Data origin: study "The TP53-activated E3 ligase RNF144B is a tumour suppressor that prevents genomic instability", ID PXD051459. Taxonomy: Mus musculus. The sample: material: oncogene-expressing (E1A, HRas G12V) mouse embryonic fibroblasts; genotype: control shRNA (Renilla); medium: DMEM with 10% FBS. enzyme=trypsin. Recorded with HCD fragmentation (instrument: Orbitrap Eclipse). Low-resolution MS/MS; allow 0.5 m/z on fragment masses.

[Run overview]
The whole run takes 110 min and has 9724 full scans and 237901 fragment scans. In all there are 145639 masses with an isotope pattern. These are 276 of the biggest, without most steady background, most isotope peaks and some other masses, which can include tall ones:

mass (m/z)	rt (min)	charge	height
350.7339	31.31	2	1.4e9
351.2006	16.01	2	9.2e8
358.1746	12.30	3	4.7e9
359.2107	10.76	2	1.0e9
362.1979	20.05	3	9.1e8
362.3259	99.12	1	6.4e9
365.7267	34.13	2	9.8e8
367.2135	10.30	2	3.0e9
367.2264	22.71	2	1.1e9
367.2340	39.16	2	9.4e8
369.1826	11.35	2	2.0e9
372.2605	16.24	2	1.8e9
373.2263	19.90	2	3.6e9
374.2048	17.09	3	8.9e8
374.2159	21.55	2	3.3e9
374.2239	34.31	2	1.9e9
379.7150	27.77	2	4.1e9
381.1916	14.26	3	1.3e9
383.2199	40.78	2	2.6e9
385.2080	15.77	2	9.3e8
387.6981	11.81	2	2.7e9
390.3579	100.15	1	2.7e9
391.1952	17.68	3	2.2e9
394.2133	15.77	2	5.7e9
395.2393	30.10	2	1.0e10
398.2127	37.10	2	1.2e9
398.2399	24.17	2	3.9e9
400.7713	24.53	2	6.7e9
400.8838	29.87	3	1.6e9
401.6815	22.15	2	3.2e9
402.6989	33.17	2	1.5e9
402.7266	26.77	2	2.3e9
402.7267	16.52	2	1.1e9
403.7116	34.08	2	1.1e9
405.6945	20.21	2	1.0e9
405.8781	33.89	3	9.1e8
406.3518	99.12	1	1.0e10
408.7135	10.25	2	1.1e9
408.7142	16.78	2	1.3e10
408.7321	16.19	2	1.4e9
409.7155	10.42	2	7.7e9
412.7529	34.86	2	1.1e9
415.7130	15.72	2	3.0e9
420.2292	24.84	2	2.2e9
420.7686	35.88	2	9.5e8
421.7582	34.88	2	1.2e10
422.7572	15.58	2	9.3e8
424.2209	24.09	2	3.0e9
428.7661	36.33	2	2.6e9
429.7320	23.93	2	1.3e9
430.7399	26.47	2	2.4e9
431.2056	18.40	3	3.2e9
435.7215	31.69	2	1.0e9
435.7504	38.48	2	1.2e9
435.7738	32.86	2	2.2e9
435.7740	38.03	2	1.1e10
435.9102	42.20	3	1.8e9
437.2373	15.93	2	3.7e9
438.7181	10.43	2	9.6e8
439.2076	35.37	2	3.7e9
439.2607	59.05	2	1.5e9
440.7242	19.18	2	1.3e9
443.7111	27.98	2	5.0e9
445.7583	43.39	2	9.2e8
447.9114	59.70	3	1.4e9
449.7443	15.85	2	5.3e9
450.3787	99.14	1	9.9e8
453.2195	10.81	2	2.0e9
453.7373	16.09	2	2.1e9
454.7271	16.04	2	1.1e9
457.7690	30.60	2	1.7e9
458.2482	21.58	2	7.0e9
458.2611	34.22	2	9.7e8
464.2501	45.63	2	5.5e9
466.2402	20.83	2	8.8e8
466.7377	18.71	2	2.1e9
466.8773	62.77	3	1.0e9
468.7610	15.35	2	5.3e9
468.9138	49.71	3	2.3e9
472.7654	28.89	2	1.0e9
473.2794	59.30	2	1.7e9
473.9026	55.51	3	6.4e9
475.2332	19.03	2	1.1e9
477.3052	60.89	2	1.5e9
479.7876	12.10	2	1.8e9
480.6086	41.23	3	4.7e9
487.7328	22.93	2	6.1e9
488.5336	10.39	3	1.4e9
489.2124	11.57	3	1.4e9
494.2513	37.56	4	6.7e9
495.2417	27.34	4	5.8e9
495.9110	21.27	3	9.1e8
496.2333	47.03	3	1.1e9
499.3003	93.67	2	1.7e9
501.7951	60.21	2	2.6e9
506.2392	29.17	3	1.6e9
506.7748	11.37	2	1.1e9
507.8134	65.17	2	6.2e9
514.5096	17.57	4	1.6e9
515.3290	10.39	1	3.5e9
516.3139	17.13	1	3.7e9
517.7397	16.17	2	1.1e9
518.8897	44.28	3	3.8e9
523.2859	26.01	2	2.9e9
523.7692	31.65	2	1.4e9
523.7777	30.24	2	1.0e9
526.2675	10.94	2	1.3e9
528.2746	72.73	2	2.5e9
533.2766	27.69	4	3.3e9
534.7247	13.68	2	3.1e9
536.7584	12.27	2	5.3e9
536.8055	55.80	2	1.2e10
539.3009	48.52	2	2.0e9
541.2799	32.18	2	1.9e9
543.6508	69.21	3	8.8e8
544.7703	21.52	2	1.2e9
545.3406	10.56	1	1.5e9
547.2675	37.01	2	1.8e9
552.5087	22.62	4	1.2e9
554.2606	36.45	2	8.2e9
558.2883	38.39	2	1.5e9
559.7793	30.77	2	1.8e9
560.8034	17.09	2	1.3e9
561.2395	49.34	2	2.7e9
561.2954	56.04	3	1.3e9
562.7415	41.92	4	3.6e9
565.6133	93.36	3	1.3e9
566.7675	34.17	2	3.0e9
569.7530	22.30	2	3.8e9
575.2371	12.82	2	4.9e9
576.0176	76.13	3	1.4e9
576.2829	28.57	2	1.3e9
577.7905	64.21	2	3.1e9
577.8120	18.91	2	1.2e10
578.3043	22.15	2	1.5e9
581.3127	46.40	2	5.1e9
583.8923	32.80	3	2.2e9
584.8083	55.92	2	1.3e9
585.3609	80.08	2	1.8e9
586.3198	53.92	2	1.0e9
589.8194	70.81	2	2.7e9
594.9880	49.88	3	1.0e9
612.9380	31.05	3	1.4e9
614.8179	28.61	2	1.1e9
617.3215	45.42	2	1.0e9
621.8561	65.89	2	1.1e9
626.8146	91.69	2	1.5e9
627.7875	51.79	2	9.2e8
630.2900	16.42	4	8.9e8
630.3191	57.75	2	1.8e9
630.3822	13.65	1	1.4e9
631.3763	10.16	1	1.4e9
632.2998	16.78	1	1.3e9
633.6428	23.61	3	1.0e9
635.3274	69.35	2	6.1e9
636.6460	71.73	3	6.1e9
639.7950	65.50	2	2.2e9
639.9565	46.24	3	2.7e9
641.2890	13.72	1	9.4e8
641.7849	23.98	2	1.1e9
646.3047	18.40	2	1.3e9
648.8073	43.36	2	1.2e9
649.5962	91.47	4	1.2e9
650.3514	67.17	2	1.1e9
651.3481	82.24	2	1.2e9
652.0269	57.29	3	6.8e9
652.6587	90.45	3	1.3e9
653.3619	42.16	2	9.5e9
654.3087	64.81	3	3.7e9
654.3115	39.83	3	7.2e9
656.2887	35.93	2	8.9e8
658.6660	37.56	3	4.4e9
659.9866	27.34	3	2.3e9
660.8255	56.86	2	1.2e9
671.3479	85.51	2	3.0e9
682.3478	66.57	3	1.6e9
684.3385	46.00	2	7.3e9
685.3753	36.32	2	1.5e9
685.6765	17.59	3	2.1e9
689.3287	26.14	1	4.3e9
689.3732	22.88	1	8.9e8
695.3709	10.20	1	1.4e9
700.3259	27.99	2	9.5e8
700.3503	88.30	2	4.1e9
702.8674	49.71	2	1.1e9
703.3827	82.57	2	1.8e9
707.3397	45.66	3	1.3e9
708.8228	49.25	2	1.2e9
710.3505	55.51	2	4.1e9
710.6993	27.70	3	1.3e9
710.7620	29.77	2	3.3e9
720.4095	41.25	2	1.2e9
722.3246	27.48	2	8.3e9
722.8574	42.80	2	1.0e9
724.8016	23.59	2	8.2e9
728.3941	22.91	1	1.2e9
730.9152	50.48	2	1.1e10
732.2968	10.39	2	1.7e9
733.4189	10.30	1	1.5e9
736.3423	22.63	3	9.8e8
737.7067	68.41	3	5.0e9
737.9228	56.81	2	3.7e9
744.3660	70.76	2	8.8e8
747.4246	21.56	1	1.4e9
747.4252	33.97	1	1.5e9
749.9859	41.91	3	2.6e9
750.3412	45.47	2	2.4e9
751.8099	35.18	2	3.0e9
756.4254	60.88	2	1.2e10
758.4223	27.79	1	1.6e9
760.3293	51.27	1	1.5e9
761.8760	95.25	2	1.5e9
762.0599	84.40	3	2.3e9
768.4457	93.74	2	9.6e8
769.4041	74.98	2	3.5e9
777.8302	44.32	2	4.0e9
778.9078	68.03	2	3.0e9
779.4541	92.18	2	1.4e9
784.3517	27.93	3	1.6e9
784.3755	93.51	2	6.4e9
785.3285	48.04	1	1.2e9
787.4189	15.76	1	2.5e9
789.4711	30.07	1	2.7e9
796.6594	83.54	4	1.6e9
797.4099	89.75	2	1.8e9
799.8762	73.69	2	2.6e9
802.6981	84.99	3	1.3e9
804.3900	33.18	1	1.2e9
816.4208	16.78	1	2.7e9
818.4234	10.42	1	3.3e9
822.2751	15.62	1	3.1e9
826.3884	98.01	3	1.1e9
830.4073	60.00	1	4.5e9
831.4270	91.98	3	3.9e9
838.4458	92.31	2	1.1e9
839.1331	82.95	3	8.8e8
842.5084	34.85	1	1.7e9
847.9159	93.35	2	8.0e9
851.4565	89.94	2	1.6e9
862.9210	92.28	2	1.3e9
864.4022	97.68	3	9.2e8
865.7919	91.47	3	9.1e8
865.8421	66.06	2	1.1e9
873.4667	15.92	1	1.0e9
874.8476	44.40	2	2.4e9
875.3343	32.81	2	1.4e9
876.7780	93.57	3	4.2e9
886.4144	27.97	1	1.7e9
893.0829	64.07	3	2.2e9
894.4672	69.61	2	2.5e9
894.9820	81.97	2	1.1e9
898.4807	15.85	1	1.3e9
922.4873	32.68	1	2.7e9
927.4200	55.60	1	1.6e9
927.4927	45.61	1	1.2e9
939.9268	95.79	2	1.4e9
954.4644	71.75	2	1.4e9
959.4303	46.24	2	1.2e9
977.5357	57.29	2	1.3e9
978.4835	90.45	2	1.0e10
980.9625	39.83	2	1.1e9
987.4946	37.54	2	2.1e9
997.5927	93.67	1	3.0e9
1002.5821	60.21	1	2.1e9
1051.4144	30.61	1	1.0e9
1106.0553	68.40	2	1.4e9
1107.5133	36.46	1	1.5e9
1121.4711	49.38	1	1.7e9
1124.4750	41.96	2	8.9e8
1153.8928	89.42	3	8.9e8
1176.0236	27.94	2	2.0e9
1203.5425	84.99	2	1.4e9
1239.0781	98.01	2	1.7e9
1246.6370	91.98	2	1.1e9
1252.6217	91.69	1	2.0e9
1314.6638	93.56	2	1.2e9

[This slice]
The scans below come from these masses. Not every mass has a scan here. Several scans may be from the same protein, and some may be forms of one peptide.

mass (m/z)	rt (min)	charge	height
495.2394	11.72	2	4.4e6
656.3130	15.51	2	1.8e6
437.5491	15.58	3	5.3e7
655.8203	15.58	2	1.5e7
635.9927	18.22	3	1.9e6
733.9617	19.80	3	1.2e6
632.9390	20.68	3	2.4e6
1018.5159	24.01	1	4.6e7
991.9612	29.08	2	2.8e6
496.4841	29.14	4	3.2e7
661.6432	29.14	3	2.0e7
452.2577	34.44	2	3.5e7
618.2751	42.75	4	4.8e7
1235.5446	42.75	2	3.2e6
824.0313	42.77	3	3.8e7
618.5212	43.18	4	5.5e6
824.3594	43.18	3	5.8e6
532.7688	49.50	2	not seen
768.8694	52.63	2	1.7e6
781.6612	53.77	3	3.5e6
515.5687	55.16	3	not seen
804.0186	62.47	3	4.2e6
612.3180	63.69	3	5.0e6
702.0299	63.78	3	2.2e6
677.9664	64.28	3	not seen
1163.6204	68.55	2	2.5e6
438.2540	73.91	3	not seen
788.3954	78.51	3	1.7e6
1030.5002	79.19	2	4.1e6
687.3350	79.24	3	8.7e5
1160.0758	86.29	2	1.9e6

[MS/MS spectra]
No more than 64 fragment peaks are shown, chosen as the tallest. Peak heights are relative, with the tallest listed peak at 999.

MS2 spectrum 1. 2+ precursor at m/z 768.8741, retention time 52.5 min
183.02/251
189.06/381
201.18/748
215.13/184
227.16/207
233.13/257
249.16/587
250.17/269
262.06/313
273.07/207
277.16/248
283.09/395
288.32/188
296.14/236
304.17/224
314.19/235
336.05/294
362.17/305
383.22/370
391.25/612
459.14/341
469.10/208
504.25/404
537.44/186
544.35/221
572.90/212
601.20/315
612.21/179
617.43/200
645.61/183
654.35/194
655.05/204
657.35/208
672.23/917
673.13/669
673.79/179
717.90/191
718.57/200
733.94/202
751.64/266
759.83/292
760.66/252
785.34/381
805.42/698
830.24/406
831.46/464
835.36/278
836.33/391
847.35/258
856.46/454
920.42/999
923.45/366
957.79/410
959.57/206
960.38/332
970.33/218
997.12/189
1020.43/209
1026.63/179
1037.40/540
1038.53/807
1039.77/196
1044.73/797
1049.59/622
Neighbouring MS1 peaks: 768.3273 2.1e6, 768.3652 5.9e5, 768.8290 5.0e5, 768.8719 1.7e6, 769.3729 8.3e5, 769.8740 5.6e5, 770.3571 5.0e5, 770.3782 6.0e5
Candidates: {"EALSSEDSTLLESR": "99%"}
Protein: 1-phosphatidylinositol 3-phosphate 5-kinase (Pikfyve, Q9Z1T6)
Fragment matches: {"y8+ or b9+": 920.42, "b2+": 201.18, "y7+": 805.42, "y9+": 1049.59, "y3+": 391.25, "y4+": 504.25, "b4-H2O+": 383.22, "y2+": 262.06, "precursor-H2O++": 759.83, "b2-H2O+": 183.02, "b3-H2O+": 296.14, "b3+": 314.19, "y6+": 718.57, "y5+ or b6+": 617.43}

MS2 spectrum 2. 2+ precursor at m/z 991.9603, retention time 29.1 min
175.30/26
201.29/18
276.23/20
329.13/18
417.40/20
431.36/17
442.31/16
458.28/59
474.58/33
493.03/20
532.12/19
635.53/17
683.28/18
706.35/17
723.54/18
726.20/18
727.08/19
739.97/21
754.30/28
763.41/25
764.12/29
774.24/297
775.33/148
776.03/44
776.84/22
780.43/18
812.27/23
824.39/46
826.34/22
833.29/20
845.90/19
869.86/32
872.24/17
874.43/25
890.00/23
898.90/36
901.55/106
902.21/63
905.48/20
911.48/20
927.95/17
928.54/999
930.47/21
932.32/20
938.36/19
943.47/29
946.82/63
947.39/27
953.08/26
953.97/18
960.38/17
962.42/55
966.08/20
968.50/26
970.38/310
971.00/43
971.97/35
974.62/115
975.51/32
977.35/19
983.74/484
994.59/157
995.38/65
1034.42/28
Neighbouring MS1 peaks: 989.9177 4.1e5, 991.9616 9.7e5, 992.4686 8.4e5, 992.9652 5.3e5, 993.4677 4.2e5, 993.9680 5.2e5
Candidates: {"TSLRPQTFYDGSHC(+57.02)SAR": "90%"}
Protein: S-methyl-5'-thioadenosine phosphorylase (Mtap, Q9CQ65)
Fragment matches: {"y7+": 774.24, "y7+ isotope": 775.33, "b4+": 458.28, "y9-H2O+": 1034.42, "y1+": 175.30, "y13++": 763.41}

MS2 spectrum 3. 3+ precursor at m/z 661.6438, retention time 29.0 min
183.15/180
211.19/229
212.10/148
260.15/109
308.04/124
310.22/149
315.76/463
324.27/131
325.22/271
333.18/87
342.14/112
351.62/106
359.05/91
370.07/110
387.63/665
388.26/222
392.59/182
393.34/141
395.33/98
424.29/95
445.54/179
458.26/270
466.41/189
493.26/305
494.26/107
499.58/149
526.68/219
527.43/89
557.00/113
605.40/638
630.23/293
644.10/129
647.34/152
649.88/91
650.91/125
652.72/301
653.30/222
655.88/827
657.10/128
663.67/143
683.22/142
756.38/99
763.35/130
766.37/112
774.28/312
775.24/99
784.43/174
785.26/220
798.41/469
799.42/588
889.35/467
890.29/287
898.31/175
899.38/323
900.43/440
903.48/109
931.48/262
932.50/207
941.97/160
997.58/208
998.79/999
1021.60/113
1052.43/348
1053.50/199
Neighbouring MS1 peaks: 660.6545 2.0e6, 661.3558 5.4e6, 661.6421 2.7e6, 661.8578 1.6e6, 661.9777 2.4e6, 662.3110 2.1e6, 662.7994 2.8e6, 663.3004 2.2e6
The same neutral mass as scan 2, at another charge and at about the same time. Recurring here: scan 2's b4+, y7+ and y13++.
Candidates: {"TSLRPQTFYDGSHC(+57.02)SAR": "99%"}
Protein: S-methyl-5'-thioadenosine phosphorylase (Mtap, Q9CQ65)
Fragment matches: {"precursor-H2O+++": 655.88, "y7++": 387.63, "b10++": 605.40, "y8+": 889.35, "y5++": 315.76, "y9+": 1052.43, "y7+": 774.28, "y4+": 493.26, "y5+": 630.23, "y8+ isotope": 890.29, "b4+": 458.26, "b8+": 931.48, "y9++": 526.68, "y9+ isotope": 1053.50, "b8++": 466.41, "b7+": 784.43, "y13++": 763.35, "y11++": 650.91, "b7-H2O+": 766.37, "b6++": 342.14, "y4+ isotope": 494.26, "a7+ or y7-H2O+": 756.38, "y7+ isotope": 775.24, "y3+": 333.18}

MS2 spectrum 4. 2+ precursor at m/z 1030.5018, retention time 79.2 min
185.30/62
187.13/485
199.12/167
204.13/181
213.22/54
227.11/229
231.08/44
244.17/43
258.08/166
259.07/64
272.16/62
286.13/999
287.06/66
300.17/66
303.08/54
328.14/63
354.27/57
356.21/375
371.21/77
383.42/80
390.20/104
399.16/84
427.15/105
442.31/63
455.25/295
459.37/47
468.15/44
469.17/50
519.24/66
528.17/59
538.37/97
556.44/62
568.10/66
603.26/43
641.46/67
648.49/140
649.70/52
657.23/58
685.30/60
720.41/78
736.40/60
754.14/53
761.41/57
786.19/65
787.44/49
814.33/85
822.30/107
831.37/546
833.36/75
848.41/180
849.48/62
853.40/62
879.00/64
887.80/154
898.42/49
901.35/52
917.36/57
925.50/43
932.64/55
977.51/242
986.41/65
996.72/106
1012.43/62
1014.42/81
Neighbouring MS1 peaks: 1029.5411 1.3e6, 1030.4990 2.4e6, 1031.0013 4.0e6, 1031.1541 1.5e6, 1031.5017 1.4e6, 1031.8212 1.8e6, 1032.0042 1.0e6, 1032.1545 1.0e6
Candidates: {"GEVLPEEVTEESLEESVGK": "99%"}
Protein: Integrator complex subunit 3 (Ints3, Q7TPD0)
Fragment matches: {"b3+": 286.13, "y15++ or y8-NH3+": 831.37, "b2+": 187.13, "y9+": 977.51, "y2+": 204.13, "y8+": 848.41, "a3+": 258.08, "y16++": 887.80, "y6+": 648.49, "y4+": 390.20, "b4+": 399.16, "a4+": 371.21, "y5+": 519.24, "y8+ isotope": 849.48, "b8+": 853.40, "b7-H2O+": 736.40, "y7+": 761.41, "y3+": 303.08}

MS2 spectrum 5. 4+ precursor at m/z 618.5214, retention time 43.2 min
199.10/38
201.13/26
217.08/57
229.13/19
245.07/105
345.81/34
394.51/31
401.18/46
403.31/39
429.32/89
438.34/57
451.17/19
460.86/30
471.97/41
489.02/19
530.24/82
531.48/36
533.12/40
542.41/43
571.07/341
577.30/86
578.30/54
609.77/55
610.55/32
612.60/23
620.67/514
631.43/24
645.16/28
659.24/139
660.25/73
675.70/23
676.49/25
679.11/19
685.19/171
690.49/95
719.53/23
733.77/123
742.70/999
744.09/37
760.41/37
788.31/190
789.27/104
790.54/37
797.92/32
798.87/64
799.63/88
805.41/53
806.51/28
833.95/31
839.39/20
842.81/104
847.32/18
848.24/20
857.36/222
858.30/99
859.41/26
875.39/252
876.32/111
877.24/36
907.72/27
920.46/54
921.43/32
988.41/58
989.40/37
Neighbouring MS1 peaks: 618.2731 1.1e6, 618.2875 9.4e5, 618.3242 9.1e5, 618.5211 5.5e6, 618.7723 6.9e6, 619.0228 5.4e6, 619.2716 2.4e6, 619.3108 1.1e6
Candidates: {"REDEEESLN(+0.98)EVGYDDIGGC(+57.02)RK": "85%"}
Protein: Transitional endoplasmic reticulum ATPase (Vcp, Q01853)
Fragment matches: {"y13++": 742.70, "y11++": 620.67, "y10++": 571.07, "b7+": 875.39, "b7-H2O+": 857.36, "b6+": 788.31, "y12++ or y18-H2O+++": 685.19, "b5+": 659.24, "b7+ isotope": 876.32, "b6+ isotope": 789.27, "y15++": 842.81, "y6+": 690.49, "b7-H2O++": 429.32, "y5+": 577.30, "b4+": 530.24, "b5+ isotope": 660.25, "y14++": 798.87, "b8+": 988.41, "y8+": 920.46, "y7+": 805.41, "b3+": 401.18, "y7++": 403.31, "b8+ isotope": 989.40, "y8+ isotope": 921.43, "y7+ isotope": 806.51, "b3++": 201.13}

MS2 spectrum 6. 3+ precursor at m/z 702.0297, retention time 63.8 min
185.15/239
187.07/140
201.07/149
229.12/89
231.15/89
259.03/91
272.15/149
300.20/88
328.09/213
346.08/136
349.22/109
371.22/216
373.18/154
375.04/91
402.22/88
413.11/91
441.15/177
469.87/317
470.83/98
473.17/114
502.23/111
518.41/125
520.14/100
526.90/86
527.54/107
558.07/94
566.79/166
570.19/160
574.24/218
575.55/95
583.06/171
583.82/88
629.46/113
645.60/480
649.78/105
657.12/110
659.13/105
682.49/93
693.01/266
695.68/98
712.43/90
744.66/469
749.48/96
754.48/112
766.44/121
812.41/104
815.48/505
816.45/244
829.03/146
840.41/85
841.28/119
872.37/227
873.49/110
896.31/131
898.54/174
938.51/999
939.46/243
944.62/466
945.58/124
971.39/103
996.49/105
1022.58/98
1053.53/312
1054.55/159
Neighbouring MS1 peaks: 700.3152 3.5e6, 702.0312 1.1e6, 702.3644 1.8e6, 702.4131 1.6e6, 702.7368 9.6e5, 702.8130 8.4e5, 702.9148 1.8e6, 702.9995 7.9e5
Candidates: {"RQLAGGPC(+57.02)VGGLPSYATFPR": "99%"}
Protein: OTU domain-containing protein 7B (Otud7b, B2RUR8)
Fragment matches: {"y8+": 938.51, "y8++": 469.87, "b11+": 1053.53, "y5-NH3+ or y11-H2O++": 574.24, "b11+ isotope": 1054.55, "y2+": 272.15, "b11-H2O++": 518.41, "y7+": 841.28, "y6+": 754.48, "y4-H2O+": 502.23, "b11++": 527.54, "b10+": 996.49, "a8+": 812.41, "y4+": 520.14, "y3-NH3+": 402.22, "b8+": 840.41}

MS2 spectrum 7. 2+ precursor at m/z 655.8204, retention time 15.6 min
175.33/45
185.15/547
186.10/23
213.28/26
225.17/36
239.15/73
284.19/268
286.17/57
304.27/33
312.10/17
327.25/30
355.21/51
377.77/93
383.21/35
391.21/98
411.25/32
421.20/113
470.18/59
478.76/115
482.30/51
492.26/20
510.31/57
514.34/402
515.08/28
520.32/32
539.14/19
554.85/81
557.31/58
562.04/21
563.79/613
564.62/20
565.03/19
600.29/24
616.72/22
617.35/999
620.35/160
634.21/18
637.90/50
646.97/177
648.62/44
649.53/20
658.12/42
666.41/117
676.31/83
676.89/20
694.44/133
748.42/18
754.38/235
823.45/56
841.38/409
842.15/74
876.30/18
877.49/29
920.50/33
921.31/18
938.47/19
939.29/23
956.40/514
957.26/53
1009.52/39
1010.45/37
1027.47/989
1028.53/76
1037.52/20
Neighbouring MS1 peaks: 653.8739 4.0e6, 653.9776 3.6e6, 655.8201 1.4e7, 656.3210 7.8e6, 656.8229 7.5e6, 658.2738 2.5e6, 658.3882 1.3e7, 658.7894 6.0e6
Candidates: {"ALVADSHPESER": "99%"}
Protein: Spectrin beta chain, non-erythrocytic 1 (Sptbn1, Q62261)
Fragment matches: {"y5+": 617.35, "y9+": 1027.47, "y10++": 563.79, "b2+": 185.15, "y8+": 956.40, "y7+": 841.38, "y9++": 514.34, "b3+": 284.19, "y6+": 754.38, "precursor-H2O++": 646.97, "y11++": 620.35, "b7+": 694.44, "a7+": 666.41, "y8++": 478.76, "y7++": 421.20, "y3+": 391.21, "y6++": 377.77, "b7-H2O+": 676.31, "y10-H2O++": 554.85, "y9+ isotope": 1028.53, "b5+": 470.18, "b6+": 557.31, "y2-H2O+": 286.17, "y7-H2O+": 823.45, "y8+ isotope": 957.26, "b4+": 355.21, "y9-H2O+": 1009.52, "b9+": 920.50, "y2+": 304.27, "y4+": 520.32, "a4+": 327.25, "y5-NH3+": 600.29, "b9+ isotope": 921.31}

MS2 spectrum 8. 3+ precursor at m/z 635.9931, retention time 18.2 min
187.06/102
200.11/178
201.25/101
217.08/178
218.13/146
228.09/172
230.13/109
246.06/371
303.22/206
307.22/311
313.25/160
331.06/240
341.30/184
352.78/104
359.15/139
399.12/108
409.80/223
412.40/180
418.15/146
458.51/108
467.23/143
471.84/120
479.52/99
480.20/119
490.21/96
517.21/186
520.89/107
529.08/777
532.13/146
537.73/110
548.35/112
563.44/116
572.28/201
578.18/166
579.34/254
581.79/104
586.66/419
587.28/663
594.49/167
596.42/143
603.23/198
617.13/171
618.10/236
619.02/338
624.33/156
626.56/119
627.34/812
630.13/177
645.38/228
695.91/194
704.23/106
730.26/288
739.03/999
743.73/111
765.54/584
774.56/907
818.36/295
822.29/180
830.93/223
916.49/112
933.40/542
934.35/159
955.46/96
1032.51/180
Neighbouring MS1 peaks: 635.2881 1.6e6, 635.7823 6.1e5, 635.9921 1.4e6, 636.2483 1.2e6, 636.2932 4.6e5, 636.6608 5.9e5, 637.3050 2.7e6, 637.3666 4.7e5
Candidates: no peptide assigned

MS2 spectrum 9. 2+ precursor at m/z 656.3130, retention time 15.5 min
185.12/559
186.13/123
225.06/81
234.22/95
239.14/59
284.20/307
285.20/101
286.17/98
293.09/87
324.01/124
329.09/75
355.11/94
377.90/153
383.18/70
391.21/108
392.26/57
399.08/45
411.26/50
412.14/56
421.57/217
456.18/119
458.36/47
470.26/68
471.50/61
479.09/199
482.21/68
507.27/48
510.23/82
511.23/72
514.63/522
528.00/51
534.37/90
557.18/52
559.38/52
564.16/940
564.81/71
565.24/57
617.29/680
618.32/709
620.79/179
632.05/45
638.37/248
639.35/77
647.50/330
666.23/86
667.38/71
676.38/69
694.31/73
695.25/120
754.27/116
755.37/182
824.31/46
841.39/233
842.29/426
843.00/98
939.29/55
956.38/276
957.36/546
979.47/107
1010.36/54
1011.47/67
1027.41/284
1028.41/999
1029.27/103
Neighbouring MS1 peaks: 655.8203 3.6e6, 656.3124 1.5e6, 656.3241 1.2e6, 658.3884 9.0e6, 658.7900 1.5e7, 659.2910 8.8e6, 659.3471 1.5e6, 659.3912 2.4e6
Candidates: unassigned

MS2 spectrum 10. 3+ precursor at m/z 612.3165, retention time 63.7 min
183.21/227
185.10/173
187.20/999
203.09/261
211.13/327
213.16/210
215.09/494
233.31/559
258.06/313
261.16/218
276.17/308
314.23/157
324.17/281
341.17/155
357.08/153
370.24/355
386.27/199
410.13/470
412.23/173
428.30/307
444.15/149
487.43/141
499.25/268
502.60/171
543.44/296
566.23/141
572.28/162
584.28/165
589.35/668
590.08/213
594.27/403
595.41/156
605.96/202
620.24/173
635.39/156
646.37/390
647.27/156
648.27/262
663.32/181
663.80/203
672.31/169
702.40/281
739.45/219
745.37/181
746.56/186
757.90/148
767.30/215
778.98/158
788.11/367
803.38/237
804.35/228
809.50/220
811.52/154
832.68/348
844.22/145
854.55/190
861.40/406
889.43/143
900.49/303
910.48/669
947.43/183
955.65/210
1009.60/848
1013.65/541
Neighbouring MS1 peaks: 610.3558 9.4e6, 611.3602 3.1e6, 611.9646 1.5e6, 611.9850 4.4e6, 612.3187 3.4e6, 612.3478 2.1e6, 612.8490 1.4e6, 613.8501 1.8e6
Candidates: {"AVGFC(+57.02)LALLWGC(+57.02)ALAAAA": "40%"}
Protein: Ephrin type-A receptor 2 (Epha2, Q03145), if the peptide is right
Fragment matches: {"b6+": 648.27, "b14-H2O++": 757.90, "b10++": 566.23, "y6+": 487.43}

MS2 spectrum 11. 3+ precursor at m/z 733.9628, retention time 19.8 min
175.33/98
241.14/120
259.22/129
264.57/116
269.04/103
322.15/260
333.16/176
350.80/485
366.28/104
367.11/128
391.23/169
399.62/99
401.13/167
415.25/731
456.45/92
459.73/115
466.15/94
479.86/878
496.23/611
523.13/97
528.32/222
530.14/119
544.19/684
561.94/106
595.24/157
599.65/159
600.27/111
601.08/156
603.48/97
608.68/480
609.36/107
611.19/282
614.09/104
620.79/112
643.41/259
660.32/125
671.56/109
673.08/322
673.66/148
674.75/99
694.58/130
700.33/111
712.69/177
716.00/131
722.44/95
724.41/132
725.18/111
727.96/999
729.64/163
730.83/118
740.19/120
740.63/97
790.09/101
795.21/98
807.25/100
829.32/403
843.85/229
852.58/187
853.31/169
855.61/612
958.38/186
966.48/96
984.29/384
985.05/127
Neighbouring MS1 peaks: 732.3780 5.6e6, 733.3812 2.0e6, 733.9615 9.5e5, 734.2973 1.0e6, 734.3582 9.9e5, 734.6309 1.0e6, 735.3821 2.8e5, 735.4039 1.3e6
Candidates: {"RFSHDGEEEEEDEDYGTR": "99%"}
Protein: Zinc finger CCCH domain-containing protein 14 (Zc3h14, Q8BJ05)
Fragment matches: {"precursor-H2O+++": 727.96, "b8++": 479.86, "b7++": 415.25, "b9++": 544.19, "y7+": 855.61, "y4+": 496.23, "b6++": 350.80, "b10++": 608.68, "b7+": 829.32, "y8+": 984.29, "b11++": 673.08, "y5+": 611.19, "b5++": 322.15, "b5+": 643.41, "b4+": 528.32, "b8+": 958.38, "y3+": 333.16, "b3+": 391.23, "y6+": 740.19, "b4++": 264.57, "b6+": 700.33, "b13++": 795.21}

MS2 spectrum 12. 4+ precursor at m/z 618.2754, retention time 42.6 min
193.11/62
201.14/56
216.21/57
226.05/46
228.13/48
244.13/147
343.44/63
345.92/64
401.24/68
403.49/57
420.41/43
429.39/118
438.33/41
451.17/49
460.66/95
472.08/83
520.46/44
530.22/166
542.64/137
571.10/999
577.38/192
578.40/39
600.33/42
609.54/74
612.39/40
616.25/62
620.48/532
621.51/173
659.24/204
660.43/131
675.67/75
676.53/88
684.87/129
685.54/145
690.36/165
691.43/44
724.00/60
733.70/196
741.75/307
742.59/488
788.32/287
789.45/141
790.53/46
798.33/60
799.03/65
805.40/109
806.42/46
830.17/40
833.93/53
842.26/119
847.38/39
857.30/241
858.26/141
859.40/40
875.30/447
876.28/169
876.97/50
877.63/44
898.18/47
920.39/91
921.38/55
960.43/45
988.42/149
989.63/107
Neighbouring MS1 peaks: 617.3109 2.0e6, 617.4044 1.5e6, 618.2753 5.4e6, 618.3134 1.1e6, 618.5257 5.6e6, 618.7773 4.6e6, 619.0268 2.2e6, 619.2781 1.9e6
Against scan 5, the neutral mass is about 0.98 Da lighter. Recurring here: that scan's b7+, b8+, y5+, y6+, y7+, y8+, y10++ and y11++.
Candidates: {"REDEEESLNEVGYDDIGGC(+57.02)RK": "99%"}
Protein: Transitional endoplasmic reticulum ATPase (Vcp, Q01853)
Fragment matches: {"y10++": 571.10, "y11++": 620.48, "b7+": 875.30, "y13++": 741.75, "b6+": 788.32, "b7-H2O+": 857.30, "b5+": 659.24, "y5+": 577.38, "b7+ isotope": 876.28, "b4+": 530.22, "y6+": 690.36, "b8+": 988.42, "b7-H2O+ isotope": 858.26, "b6+ isotope": 789.45, "y12++": 684.87, "y15++": 842.26, "y7+": 805.40, "y8++": 460.66, "y8+": 920.39, "b3+": 401.24, "b10++": 616.25, "y14++": 798.33, "b3++": 201.14, "y8+ isotope": 921.38, "y7+ isotope": 806.42, "a8+": 960.43, "y6+ isotope": 691.43, "a7+": 847.38, "y5+ isotope": 578.40}

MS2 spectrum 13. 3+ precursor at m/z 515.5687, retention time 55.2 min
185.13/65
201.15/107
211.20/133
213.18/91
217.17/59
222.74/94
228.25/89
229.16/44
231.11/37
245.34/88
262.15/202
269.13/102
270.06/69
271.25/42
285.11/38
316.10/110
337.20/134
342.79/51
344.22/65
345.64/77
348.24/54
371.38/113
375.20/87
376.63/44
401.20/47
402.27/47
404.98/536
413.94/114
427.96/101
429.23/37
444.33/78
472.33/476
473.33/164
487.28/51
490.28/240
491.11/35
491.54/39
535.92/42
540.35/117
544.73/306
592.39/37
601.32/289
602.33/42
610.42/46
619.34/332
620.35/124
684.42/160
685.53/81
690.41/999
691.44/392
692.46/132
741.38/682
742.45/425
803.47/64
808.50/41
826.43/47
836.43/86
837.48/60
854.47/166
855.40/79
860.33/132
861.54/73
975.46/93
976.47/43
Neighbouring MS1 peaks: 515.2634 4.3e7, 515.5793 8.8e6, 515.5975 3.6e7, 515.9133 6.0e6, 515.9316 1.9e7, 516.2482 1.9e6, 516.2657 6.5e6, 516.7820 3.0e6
Candidates: unknown

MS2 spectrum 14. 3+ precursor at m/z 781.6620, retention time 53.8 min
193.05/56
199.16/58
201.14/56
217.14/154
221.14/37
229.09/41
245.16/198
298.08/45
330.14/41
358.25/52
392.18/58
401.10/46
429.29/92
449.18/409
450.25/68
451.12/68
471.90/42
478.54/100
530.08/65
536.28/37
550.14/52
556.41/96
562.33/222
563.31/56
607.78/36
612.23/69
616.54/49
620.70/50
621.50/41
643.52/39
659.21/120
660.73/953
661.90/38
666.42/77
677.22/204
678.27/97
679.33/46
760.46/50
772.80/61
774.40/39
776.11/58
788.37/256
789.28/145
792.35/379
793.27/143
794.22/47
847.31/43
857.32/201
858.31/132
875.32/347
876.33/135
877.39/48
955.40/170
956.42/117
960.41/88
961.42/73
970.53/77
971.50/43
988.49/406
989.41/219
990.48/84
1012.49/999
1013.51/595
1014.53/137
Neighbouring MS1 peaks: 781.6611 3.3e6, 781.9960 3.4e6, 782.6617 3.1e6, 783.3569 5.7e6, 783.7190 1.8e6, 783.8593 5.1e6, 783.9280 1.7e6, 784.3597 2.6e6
Relative to scan 5, the neutral mass is about 128.09 Da lighter. Recurring here: scan 5's b3+, b3++, b5+, b6+, b7+ and b8+. Shifted by that mass, divided by the ion's charge: scan 5's y5+ to 449.18 (y4+ here), y6+ to 562.33 (y5+ here), y7+ to 677.22 (y6+ here), y8+ to 792.35 (y7+ here), y11++ to 556.41 (y10++ here).
Candidates: {"REDEEESLN(+0.98)EVGYDDIGGC(+57.02)R": "90%"}
Protein: Transitional endoplasmic reticulum ATPase (Vcp, Q01853)
Fragment matches: {"y9+": 1012.49, "y9+ isotope": 1013.51, "y4+": 449.18, "b8+": 988.49, "y7+": 792.35, "b7+": 875.32, "b6+": 788.37, "y5+": 562.33, "b8+ isotope": 989.41, "y6+": 677.22, "b7-H2O+": 857.32, "y8+": 955.40, "b6+ isotope": 789.28, "y7+ isotope": 793.27, "b7+ isotope": 876.33, "b5+": 659.21, "y8+ isotope": 956.42, "y10++": 556.41, "a8+": 960.41, "b11++": 666.42, "y4+ isotope": 450.25, "y3+": 392.18, "y5+ isotope": 563.31, "b3++": 201.14, "y11++": 620.70, "b3+": 401.10, "a7+": 847.31, "y7-H2O+": 774.40}

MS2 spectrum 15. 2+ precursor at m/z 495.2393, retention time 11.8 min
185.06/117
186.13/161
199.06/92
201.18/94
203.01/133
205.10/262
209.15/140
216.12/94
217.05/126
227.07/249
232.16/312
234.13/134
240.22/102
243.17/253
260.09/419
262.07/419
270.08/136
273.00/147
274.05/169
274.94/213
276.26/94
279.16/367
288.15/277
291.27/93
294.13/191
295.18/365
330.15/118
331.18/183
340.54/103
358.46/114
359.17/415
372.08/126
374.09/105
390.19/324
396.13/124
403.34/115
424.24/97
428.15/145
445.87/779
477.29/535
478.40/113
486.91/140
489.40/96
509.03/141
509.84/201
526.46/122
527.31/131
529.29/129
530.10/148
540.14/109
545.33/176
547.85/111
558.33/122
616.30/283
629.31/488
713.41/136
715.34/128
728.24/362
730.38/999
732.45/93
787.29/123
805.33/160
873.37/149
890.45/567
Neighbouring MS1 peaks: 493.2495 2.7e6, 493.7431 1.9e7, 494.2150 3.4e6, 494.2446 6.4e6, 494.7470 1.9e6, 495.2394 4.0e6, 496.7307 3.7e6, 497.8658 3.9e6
Candidates: {"VC(+57.02)NAVSPDK": "99%"}
Protein: Bifunctional methylenetetrahydrofolate dehydrogenase/cyclohydrolase, mitochondrial (Mthfd2, P18155)
Fragment matches: {"y7+": 730.38, "y8++ or y4+": 445.87, "y8+": 890.45, "b2+": 260.09, "y2+": 262.07, "y3+": 359.17, "b7+": 728.24, "a2+": 232.16, "y6+": 616.30, "y5+": 545.33, "y8-NH3+": 873.37, "b4-NH3+ or y4-H2O+": 428.15, "b3+": 374.09}

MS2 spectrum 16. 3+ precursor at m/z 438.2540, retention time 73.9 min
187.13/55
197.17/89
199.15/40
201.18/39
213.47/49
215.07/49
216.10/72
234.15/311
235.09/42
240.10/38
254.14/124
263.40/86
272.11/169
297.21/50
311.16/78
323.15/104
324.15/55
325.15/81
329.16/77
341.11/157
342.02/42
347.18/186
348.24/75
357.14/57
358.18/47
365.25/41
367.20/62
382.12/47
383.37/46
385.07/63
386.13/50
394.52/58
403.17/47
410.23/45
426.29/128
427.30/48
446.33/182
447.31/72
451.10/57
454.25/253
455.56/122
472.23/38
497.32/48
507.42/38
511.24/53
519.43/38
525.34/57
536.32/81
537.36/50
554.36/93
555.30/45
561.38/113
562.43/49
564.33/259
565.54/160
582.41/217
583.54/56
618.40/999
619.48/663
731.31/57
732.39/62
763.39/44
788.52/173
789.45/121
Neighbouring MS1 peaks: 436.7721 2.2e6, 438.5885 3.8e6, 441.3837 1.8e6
Candidates: {"PVGSLAGIGDVLSK": "99%"}
Protein: Barrier-to-autointegration factor (Banf1, O54962)
Fragment matches: {"y6+": 618.40, "y2+": 234.15, "b7-H2O+": 564.33, "b5+": 454.25, "b7+": 582.41, "y3+": 347.18, "y4+": 446.33, "y8+": 788.52, "b4+": 341.11, "a5+": 426.29, "b3+": 254.14, "y5+": 561.38, "b4-H2O+": 323.15, "b2+": 197.17, "b6++": 263.40, "y4+ isotope": 447.31, "b6+": 525.34, "b7+ isotope": 583.54, "y5+ isotope": 562.43}

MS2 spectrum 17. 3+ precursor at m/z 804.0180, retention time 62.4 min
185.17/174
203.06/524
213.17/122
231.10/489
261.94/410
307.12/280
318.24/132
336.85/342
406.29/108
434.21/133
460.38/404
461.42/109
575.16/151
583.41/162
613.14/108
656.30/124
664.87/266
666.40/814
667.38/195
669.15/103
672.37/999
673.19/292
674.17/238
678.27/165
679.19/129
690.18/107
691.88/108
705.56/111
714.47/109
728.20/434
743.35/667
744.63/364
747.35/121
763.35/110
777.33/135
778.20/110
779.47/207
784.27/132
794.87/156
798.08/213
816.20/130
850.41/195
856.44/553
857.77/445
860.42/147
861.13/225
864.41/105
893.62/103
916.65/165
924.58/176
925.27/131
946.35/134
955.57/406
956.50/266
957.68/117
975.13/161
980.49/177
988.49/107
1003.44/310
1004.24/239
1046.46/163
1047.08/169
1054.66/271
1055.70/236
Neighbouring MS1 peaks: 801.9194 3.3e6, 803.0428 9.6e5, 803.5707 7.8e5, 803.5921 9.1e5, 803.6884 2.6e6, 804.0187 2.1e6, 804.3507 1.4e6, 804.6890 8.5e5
Candidates: {"TESSGGWQN(+0.98)HDC(+57.02)SIALPYVC(+57.02)K": "80%", "TESSGGWQ(+0.98)NHDC(+57.02)SIALPYVC(+57.02)K": "15%"}
These differ only in where the modification sits.
Protein: C-type mannose receptor 2 (Mrc2, Q64449)
Fragment matches for the leading candidate: {"y5+": 666.40, "a2+": 203.06, "b2+": 231.10, "y2+": 307.12, "precursor-H2O+++": 798.08, "y6+": 779.47, "y7+": 850.41, "y5+ isotope": 667.38, "y18++": 1047.08, "y16++": 975.13, "b3+": 318.24, "b2-H2O+": 213.17, "y3+": 406.29}

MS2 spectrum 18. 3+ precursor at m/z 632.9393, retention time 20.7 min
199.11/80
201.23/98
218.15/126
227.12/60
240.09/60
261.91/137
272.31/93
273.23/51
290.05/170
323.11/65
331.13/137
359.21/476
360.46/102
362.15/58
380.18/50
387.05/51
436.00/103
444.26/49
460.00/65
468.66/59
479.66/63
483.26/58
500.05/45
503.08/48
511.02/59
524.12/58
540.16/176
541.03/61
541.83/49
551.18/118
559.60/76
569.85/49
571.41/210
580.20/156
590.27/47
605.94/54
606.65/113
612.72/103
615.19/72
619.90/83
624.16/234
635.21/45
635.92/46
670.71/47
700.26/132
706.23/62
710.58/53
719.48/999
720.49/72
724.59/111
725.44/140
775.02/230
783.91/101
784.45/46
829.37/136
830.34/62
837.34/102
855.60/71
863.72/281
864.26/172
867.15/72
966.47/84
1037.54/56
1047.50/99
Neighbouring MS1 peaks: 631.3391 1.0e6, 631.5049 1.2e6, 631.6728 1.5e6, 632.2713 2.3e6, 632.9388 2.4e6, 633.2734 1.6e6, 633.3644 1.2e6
Candidates: {"AVC(+57.02)EPESSAEHEPDPSR": "99%"}
Protein: G-protein coupled receptor-associated sorting protein 1 (Gprasp1, Q5U4C1)
Fragment matches: {"y13++": 719.48, "y3+": 359.21, "y15++": 863.72, "y14-H2O++": 775.02, "b3+": 331.13, "y6+": 700.26, "y11++": 606.65, "y7+": 837.34, "y14++": 783.91, "y8+": 966.47, "y9+": 1037.54, "y12++": 670.71}

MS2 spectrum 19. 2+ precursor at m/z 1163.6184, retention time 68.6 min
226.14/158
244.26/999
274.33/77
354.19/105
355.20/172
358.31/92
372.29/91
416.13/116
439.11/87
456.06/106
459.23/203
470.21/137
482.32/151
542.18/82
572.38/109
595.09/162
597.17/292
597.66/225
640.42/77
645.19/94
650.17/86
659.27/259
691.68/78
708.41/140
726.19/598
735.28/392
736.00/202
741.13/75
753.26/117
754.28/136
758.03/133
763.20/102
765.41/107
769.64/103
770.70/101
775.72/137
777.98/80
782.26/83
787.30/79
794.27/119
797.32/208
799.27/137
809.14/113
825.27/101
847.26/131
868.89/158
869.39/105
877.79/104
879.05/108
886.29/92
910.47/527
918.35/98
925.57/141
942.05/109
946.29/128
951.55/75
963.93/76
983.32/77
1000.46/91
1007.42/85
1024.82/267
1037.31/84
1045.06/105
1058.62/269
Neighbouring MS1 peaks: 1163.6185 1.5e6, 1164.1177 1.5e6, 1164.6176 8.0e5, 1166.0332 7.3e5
Candidates: {"RLIVDEAINEDNSVVSLSQPK": "99%"}
Protein: Transitional endoplasmic reticulum ATPase (Vcp, Q01853)
Fragment matches: {"y2+": 244.26, "b6+": 726.19, "b8+": 910.47, "b13++": 735.28, "b5+": 597.17, "y10+": 1058.62, "y6+": 659.27, "b7+": 797.32, "y4+": 459.23, "a3+ or y3-NH3+": 355.20, "y2-H2O+": 226.14, "b4+": 482.32, "b6-H2O+": 708.41, "y5+": 572.38, "y14++": 765.41, "y3-H2O+": 354.19, "y3+": 372.29, "b9-NH3+": 1007.42, "b12++": 691.68}

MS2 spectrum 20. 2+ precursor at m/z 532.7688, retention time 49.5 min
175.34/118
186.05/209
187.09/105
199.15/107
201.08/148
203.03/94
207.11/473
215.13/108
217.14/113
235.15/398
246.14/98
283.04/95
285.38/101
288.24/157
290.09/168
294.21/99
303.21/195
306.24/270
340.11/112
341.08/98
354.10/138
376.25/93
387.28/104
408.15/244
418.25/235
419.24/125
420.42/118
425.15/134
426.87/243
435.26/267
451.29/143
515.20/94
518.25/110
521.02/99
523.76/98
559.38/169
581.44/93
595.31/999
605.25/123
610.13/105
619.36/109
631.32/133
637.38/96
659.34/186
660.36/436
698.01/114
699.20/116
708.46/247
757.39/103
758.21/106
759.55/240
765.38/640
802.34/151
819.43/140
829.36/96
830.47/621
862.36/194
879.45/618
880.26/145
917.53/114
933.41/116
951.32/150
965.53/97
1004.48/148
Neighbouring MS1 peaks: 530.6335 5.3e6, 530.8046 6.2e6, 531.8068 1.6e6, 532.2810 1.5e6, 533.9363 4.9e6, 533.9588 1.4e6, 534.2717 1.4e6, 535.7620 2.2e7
Candidates: {"ANNGIC(+57.02)FLR": "99%"}
Protein: Glutamine--tRNA ligase (Qars1, Q8BML9)
Fragment matches: {"y4+": 595.31, "y6+": 765.38, "y7+": 879.45, "y3+": 435.26, "y5+": 708.46, "y3-NH3+": 418.25, "b2+": 186.05, "y2+": 288.24, "y7+ isotope": 880.26, "b4-NH3+": 340.11, "precursor-H2O++": 523.76, "b3-NH3+": 283.04}

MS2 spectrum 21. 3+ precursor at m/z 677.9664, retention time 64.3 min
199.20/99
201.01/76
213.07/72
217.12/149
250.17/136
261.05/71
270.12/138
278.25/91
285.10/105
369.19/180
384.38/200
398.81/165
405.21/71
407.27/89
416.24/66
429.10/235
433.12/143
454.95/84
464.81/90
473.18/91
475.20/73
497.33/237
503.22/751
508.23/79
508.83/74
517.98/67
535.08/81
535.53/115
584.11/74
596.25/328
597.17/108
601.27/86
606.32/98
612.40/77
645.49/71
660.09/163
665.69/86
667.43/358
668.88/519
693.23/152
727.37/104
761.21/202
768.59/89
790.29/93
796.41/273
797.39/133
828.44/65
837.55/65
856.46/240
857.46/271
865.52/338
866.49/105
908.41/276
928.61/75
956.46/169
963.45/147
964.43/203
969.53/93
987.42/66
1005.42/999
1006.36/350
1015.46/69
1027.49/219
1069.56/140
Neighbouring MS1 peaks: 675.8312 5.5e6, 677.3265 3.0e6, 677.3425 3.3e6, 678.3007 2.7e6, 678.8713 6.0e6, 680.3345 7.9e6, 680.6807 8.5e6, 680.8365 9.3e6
Candidates: {"FHVIVAEC(+57.02)APFC(+57.02)QGHEM": "99%"}
Protein: Translation initiation factor eIF2B subunit beta (Eif2b2, Q99LD9)
Fragment matches: {"y8+": 1005.42, "y8++": 503.22, "b6+": 667.43, "y8+ isotope": 1006.36, "y15-H2O++": 865.52, "b5+": 596.25, "y7+": 908.41, "b7+": 796.41, "b4+": 497.33, "b9+": 1027.49, "y6+": 761.21, "b8+": 956.46, "b7++": 398.81, "b7+ isotope": 797.39, "b5+ isotope": 597.17, "b2+": 285.10, "y4+": 473.18, "y13++": 768.59, "y5+": 601.27, "y2-H2O+": 261.05, "y8-H2O+": 987.42, "y3+": 416.24}

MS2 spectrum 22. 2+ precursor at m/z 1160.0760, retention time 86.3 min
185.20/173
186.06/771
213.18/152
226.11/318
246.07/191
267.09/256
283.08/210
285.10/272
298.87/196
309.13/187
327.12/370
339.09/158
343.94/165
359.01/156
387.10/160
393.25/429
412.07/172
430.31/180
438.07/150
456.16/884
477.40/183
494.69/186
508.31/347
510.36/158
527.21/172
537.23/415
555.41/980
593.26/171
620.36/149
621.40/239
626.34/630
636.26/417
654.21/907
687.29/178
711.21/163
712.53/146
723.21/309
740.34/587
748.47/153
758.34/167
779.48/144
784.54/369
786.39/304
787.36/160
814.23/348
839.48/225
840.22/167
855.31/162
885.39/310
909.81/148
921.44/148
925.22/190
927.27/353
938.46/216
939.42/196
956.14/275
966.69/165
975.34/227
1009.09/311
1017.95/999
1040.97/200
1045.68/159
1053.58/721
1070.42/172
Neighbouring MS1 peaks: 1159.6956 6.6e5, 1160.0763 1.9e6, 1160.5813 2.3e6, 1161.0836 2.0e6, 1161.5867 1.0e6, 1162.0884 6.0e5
Candidates: {"ANVPAGTEVVC(+57.02)APPTAYIDFAR": "99%"}
Protein: Triosephosphate isomerase (Tpi1, P17751)
Fragment matches: {"y19++": 1017.95, "b2+": 186.06, "y9+": 1053.58, "b8+": 740.34, "y3+": 393.25, "y6+": 784.54, "y4+": 508.31, "b3+": 285.10, "b3-H2O+": 267.09, "y5+": 621.40, "b9+": 839.48, "b10+ or y8-H2O+": 938.46, "y2+": 246.07, "b7-H2O+": 593.26, "y7+ or y15++": 855.31, "b6+": 510.36, "b10-NH3+": 921.44}

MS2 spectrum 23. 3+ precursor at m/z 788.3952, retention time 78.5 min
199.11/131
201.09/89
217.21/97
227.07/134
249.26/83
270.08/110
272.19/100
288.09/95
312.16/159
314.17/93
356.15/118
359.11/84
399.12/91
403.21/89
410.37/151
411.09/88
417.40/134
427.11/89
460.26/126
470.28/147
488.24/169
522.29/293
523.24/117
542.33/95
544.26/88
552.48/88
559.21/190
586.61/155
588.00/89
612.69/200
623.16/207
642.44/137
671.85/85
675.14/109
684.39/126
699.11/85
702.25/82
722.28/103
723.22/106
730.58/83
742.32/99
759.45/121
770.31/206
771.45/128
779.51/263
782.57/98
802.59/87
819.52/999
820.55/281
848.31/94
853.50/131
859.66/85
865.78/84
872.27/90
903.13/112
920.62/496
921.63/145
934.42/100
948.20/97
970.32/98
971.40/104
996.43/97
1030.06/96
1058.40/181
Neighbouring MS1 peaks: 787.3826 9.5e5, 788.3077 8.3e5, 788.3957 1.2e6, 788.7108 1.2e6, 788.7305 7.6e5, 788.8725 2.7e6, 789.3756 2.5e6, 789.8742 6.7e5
Candidates: {"ASEEAAVTMINYYTPVTPHLR": "98%"}
Protein: Polypyrimidine tract-binding protein 3 (Ptbp3, Q8BHD7)
Fragment matches: {"y7+": 819.52, "y8+": 920.62, "y4+": 522.29, "y7+ isotope": 820.55, "b6+ or b11++": 559.21, "b5+": 488.24, "b5-H2O+": 470.28, "y14++": 853.50, "b8+": 759.45, "y4+ isotope": 523.24, "y15++": 903.13, "b3-H2O+ or y2-H2O+": 270.08, "y6+ or b13++": 722.28, "precursor-H2O+++": 782.57, "b18++": 970.32, "b3+ or y2+": 288.09, "b4-H2O+": 399.12}

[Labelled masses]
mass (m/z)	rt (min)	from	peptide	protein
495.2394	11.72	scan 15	VC(+57.02)NAVSPDK	Mthfd2
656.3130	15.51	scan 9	unassigned	-
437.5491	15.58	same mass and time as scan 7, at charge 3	ALVADSHPESER	Sptbn1
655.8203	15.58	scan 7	ALVADSHPESER	Sptbn1
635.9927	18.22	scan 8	unassigned	-
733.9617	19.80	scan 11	RFSHDGEEEEEDEDYGTR	Zc3h14
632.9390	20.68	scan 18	AVC(+57.02)EPESSAEHEPDPSR	Gprasp1
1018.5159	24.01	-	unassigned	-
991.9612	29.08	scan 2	TSLRPQTFYDGSHC(+57.02)SAR	Mtap
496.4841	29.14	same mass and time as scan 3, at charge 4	TSLRPQTFYDGSHC(+57.02)SAR	Mtap
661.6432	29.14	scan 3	TSLRPQTFYDGSHC(+57.02)SAR	Mtap
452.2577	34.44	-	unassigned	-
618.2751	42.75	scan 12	REDEEESLNEVGYDDIGGC(+57.02)RK	Vcp
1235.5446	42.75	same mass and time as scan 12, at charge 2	REDEEESLNEVGYDDIGGC(+57.02)RK	Vcp
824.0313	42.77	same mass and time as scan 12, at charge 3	REDEEESLNEVGYDDIGGC(+57.02)RK	Vcp
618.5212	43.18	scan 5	REDEEESLN(+0.98)EVGYDDIGGC(+57.02)RK	Vcp
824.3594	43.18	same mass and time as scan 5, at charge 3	REDEEESLN(+0.98)EVGYDDIGGC(+57.02)RK	Vcp
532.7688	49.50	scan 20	ANNGIC(+57.02)FLR	Qars1
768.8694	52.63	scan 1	EALSSEDSTLLESR	Pikfyve
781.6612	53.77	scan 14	REDEEESLN(+0.98)EVGYDDIGGC(+57.02)R	Vcp
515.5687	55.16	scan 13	unassigned	-
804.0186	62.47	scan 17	TESSGGWQN(+0.98)HDC(+57.02)SIALPYVC(+57.02)K (site uncertain)	Mrc2
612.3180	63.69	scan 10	AVGFC(+57.02)LALLWGC(+57.02)ALAAAA (only a guess)	Epha2, if the peptide is right
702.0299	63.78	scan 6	RQLAGGPC(+57.02)VGGLPSYATFPR	Otud7b
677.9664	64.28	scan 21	FHVIVAEC(+57.02)APFC(+57.02)QGHEM	Eif2b2
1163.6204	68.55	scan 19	RLIVDEAINEDNSVVSLSQPK	Vcp
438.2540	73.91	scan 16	PVGSLAGIGDVLSK	Banf1
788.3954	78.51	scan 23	ASEEAAVTMINYYTPVTPHLR	Ptbp3
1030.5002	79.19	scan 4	GEVLPEEVTEESLEESVGK	Ints3
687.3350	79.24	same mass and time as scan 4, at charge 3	GEVLPEEVTEESLEESVGK	Ints3
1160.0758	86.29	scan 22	ANVPAGTEVVC(+57.02)APPTAYIDFAR	Tpi1

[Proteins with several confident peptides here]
- Scans 5, 12, 14 and 19: 3 peptides of Transitional endoplasmic reticulum ATPase (Vcp, Q01853). These scans cover residues 25-45 and 191-211 of its 806 residues.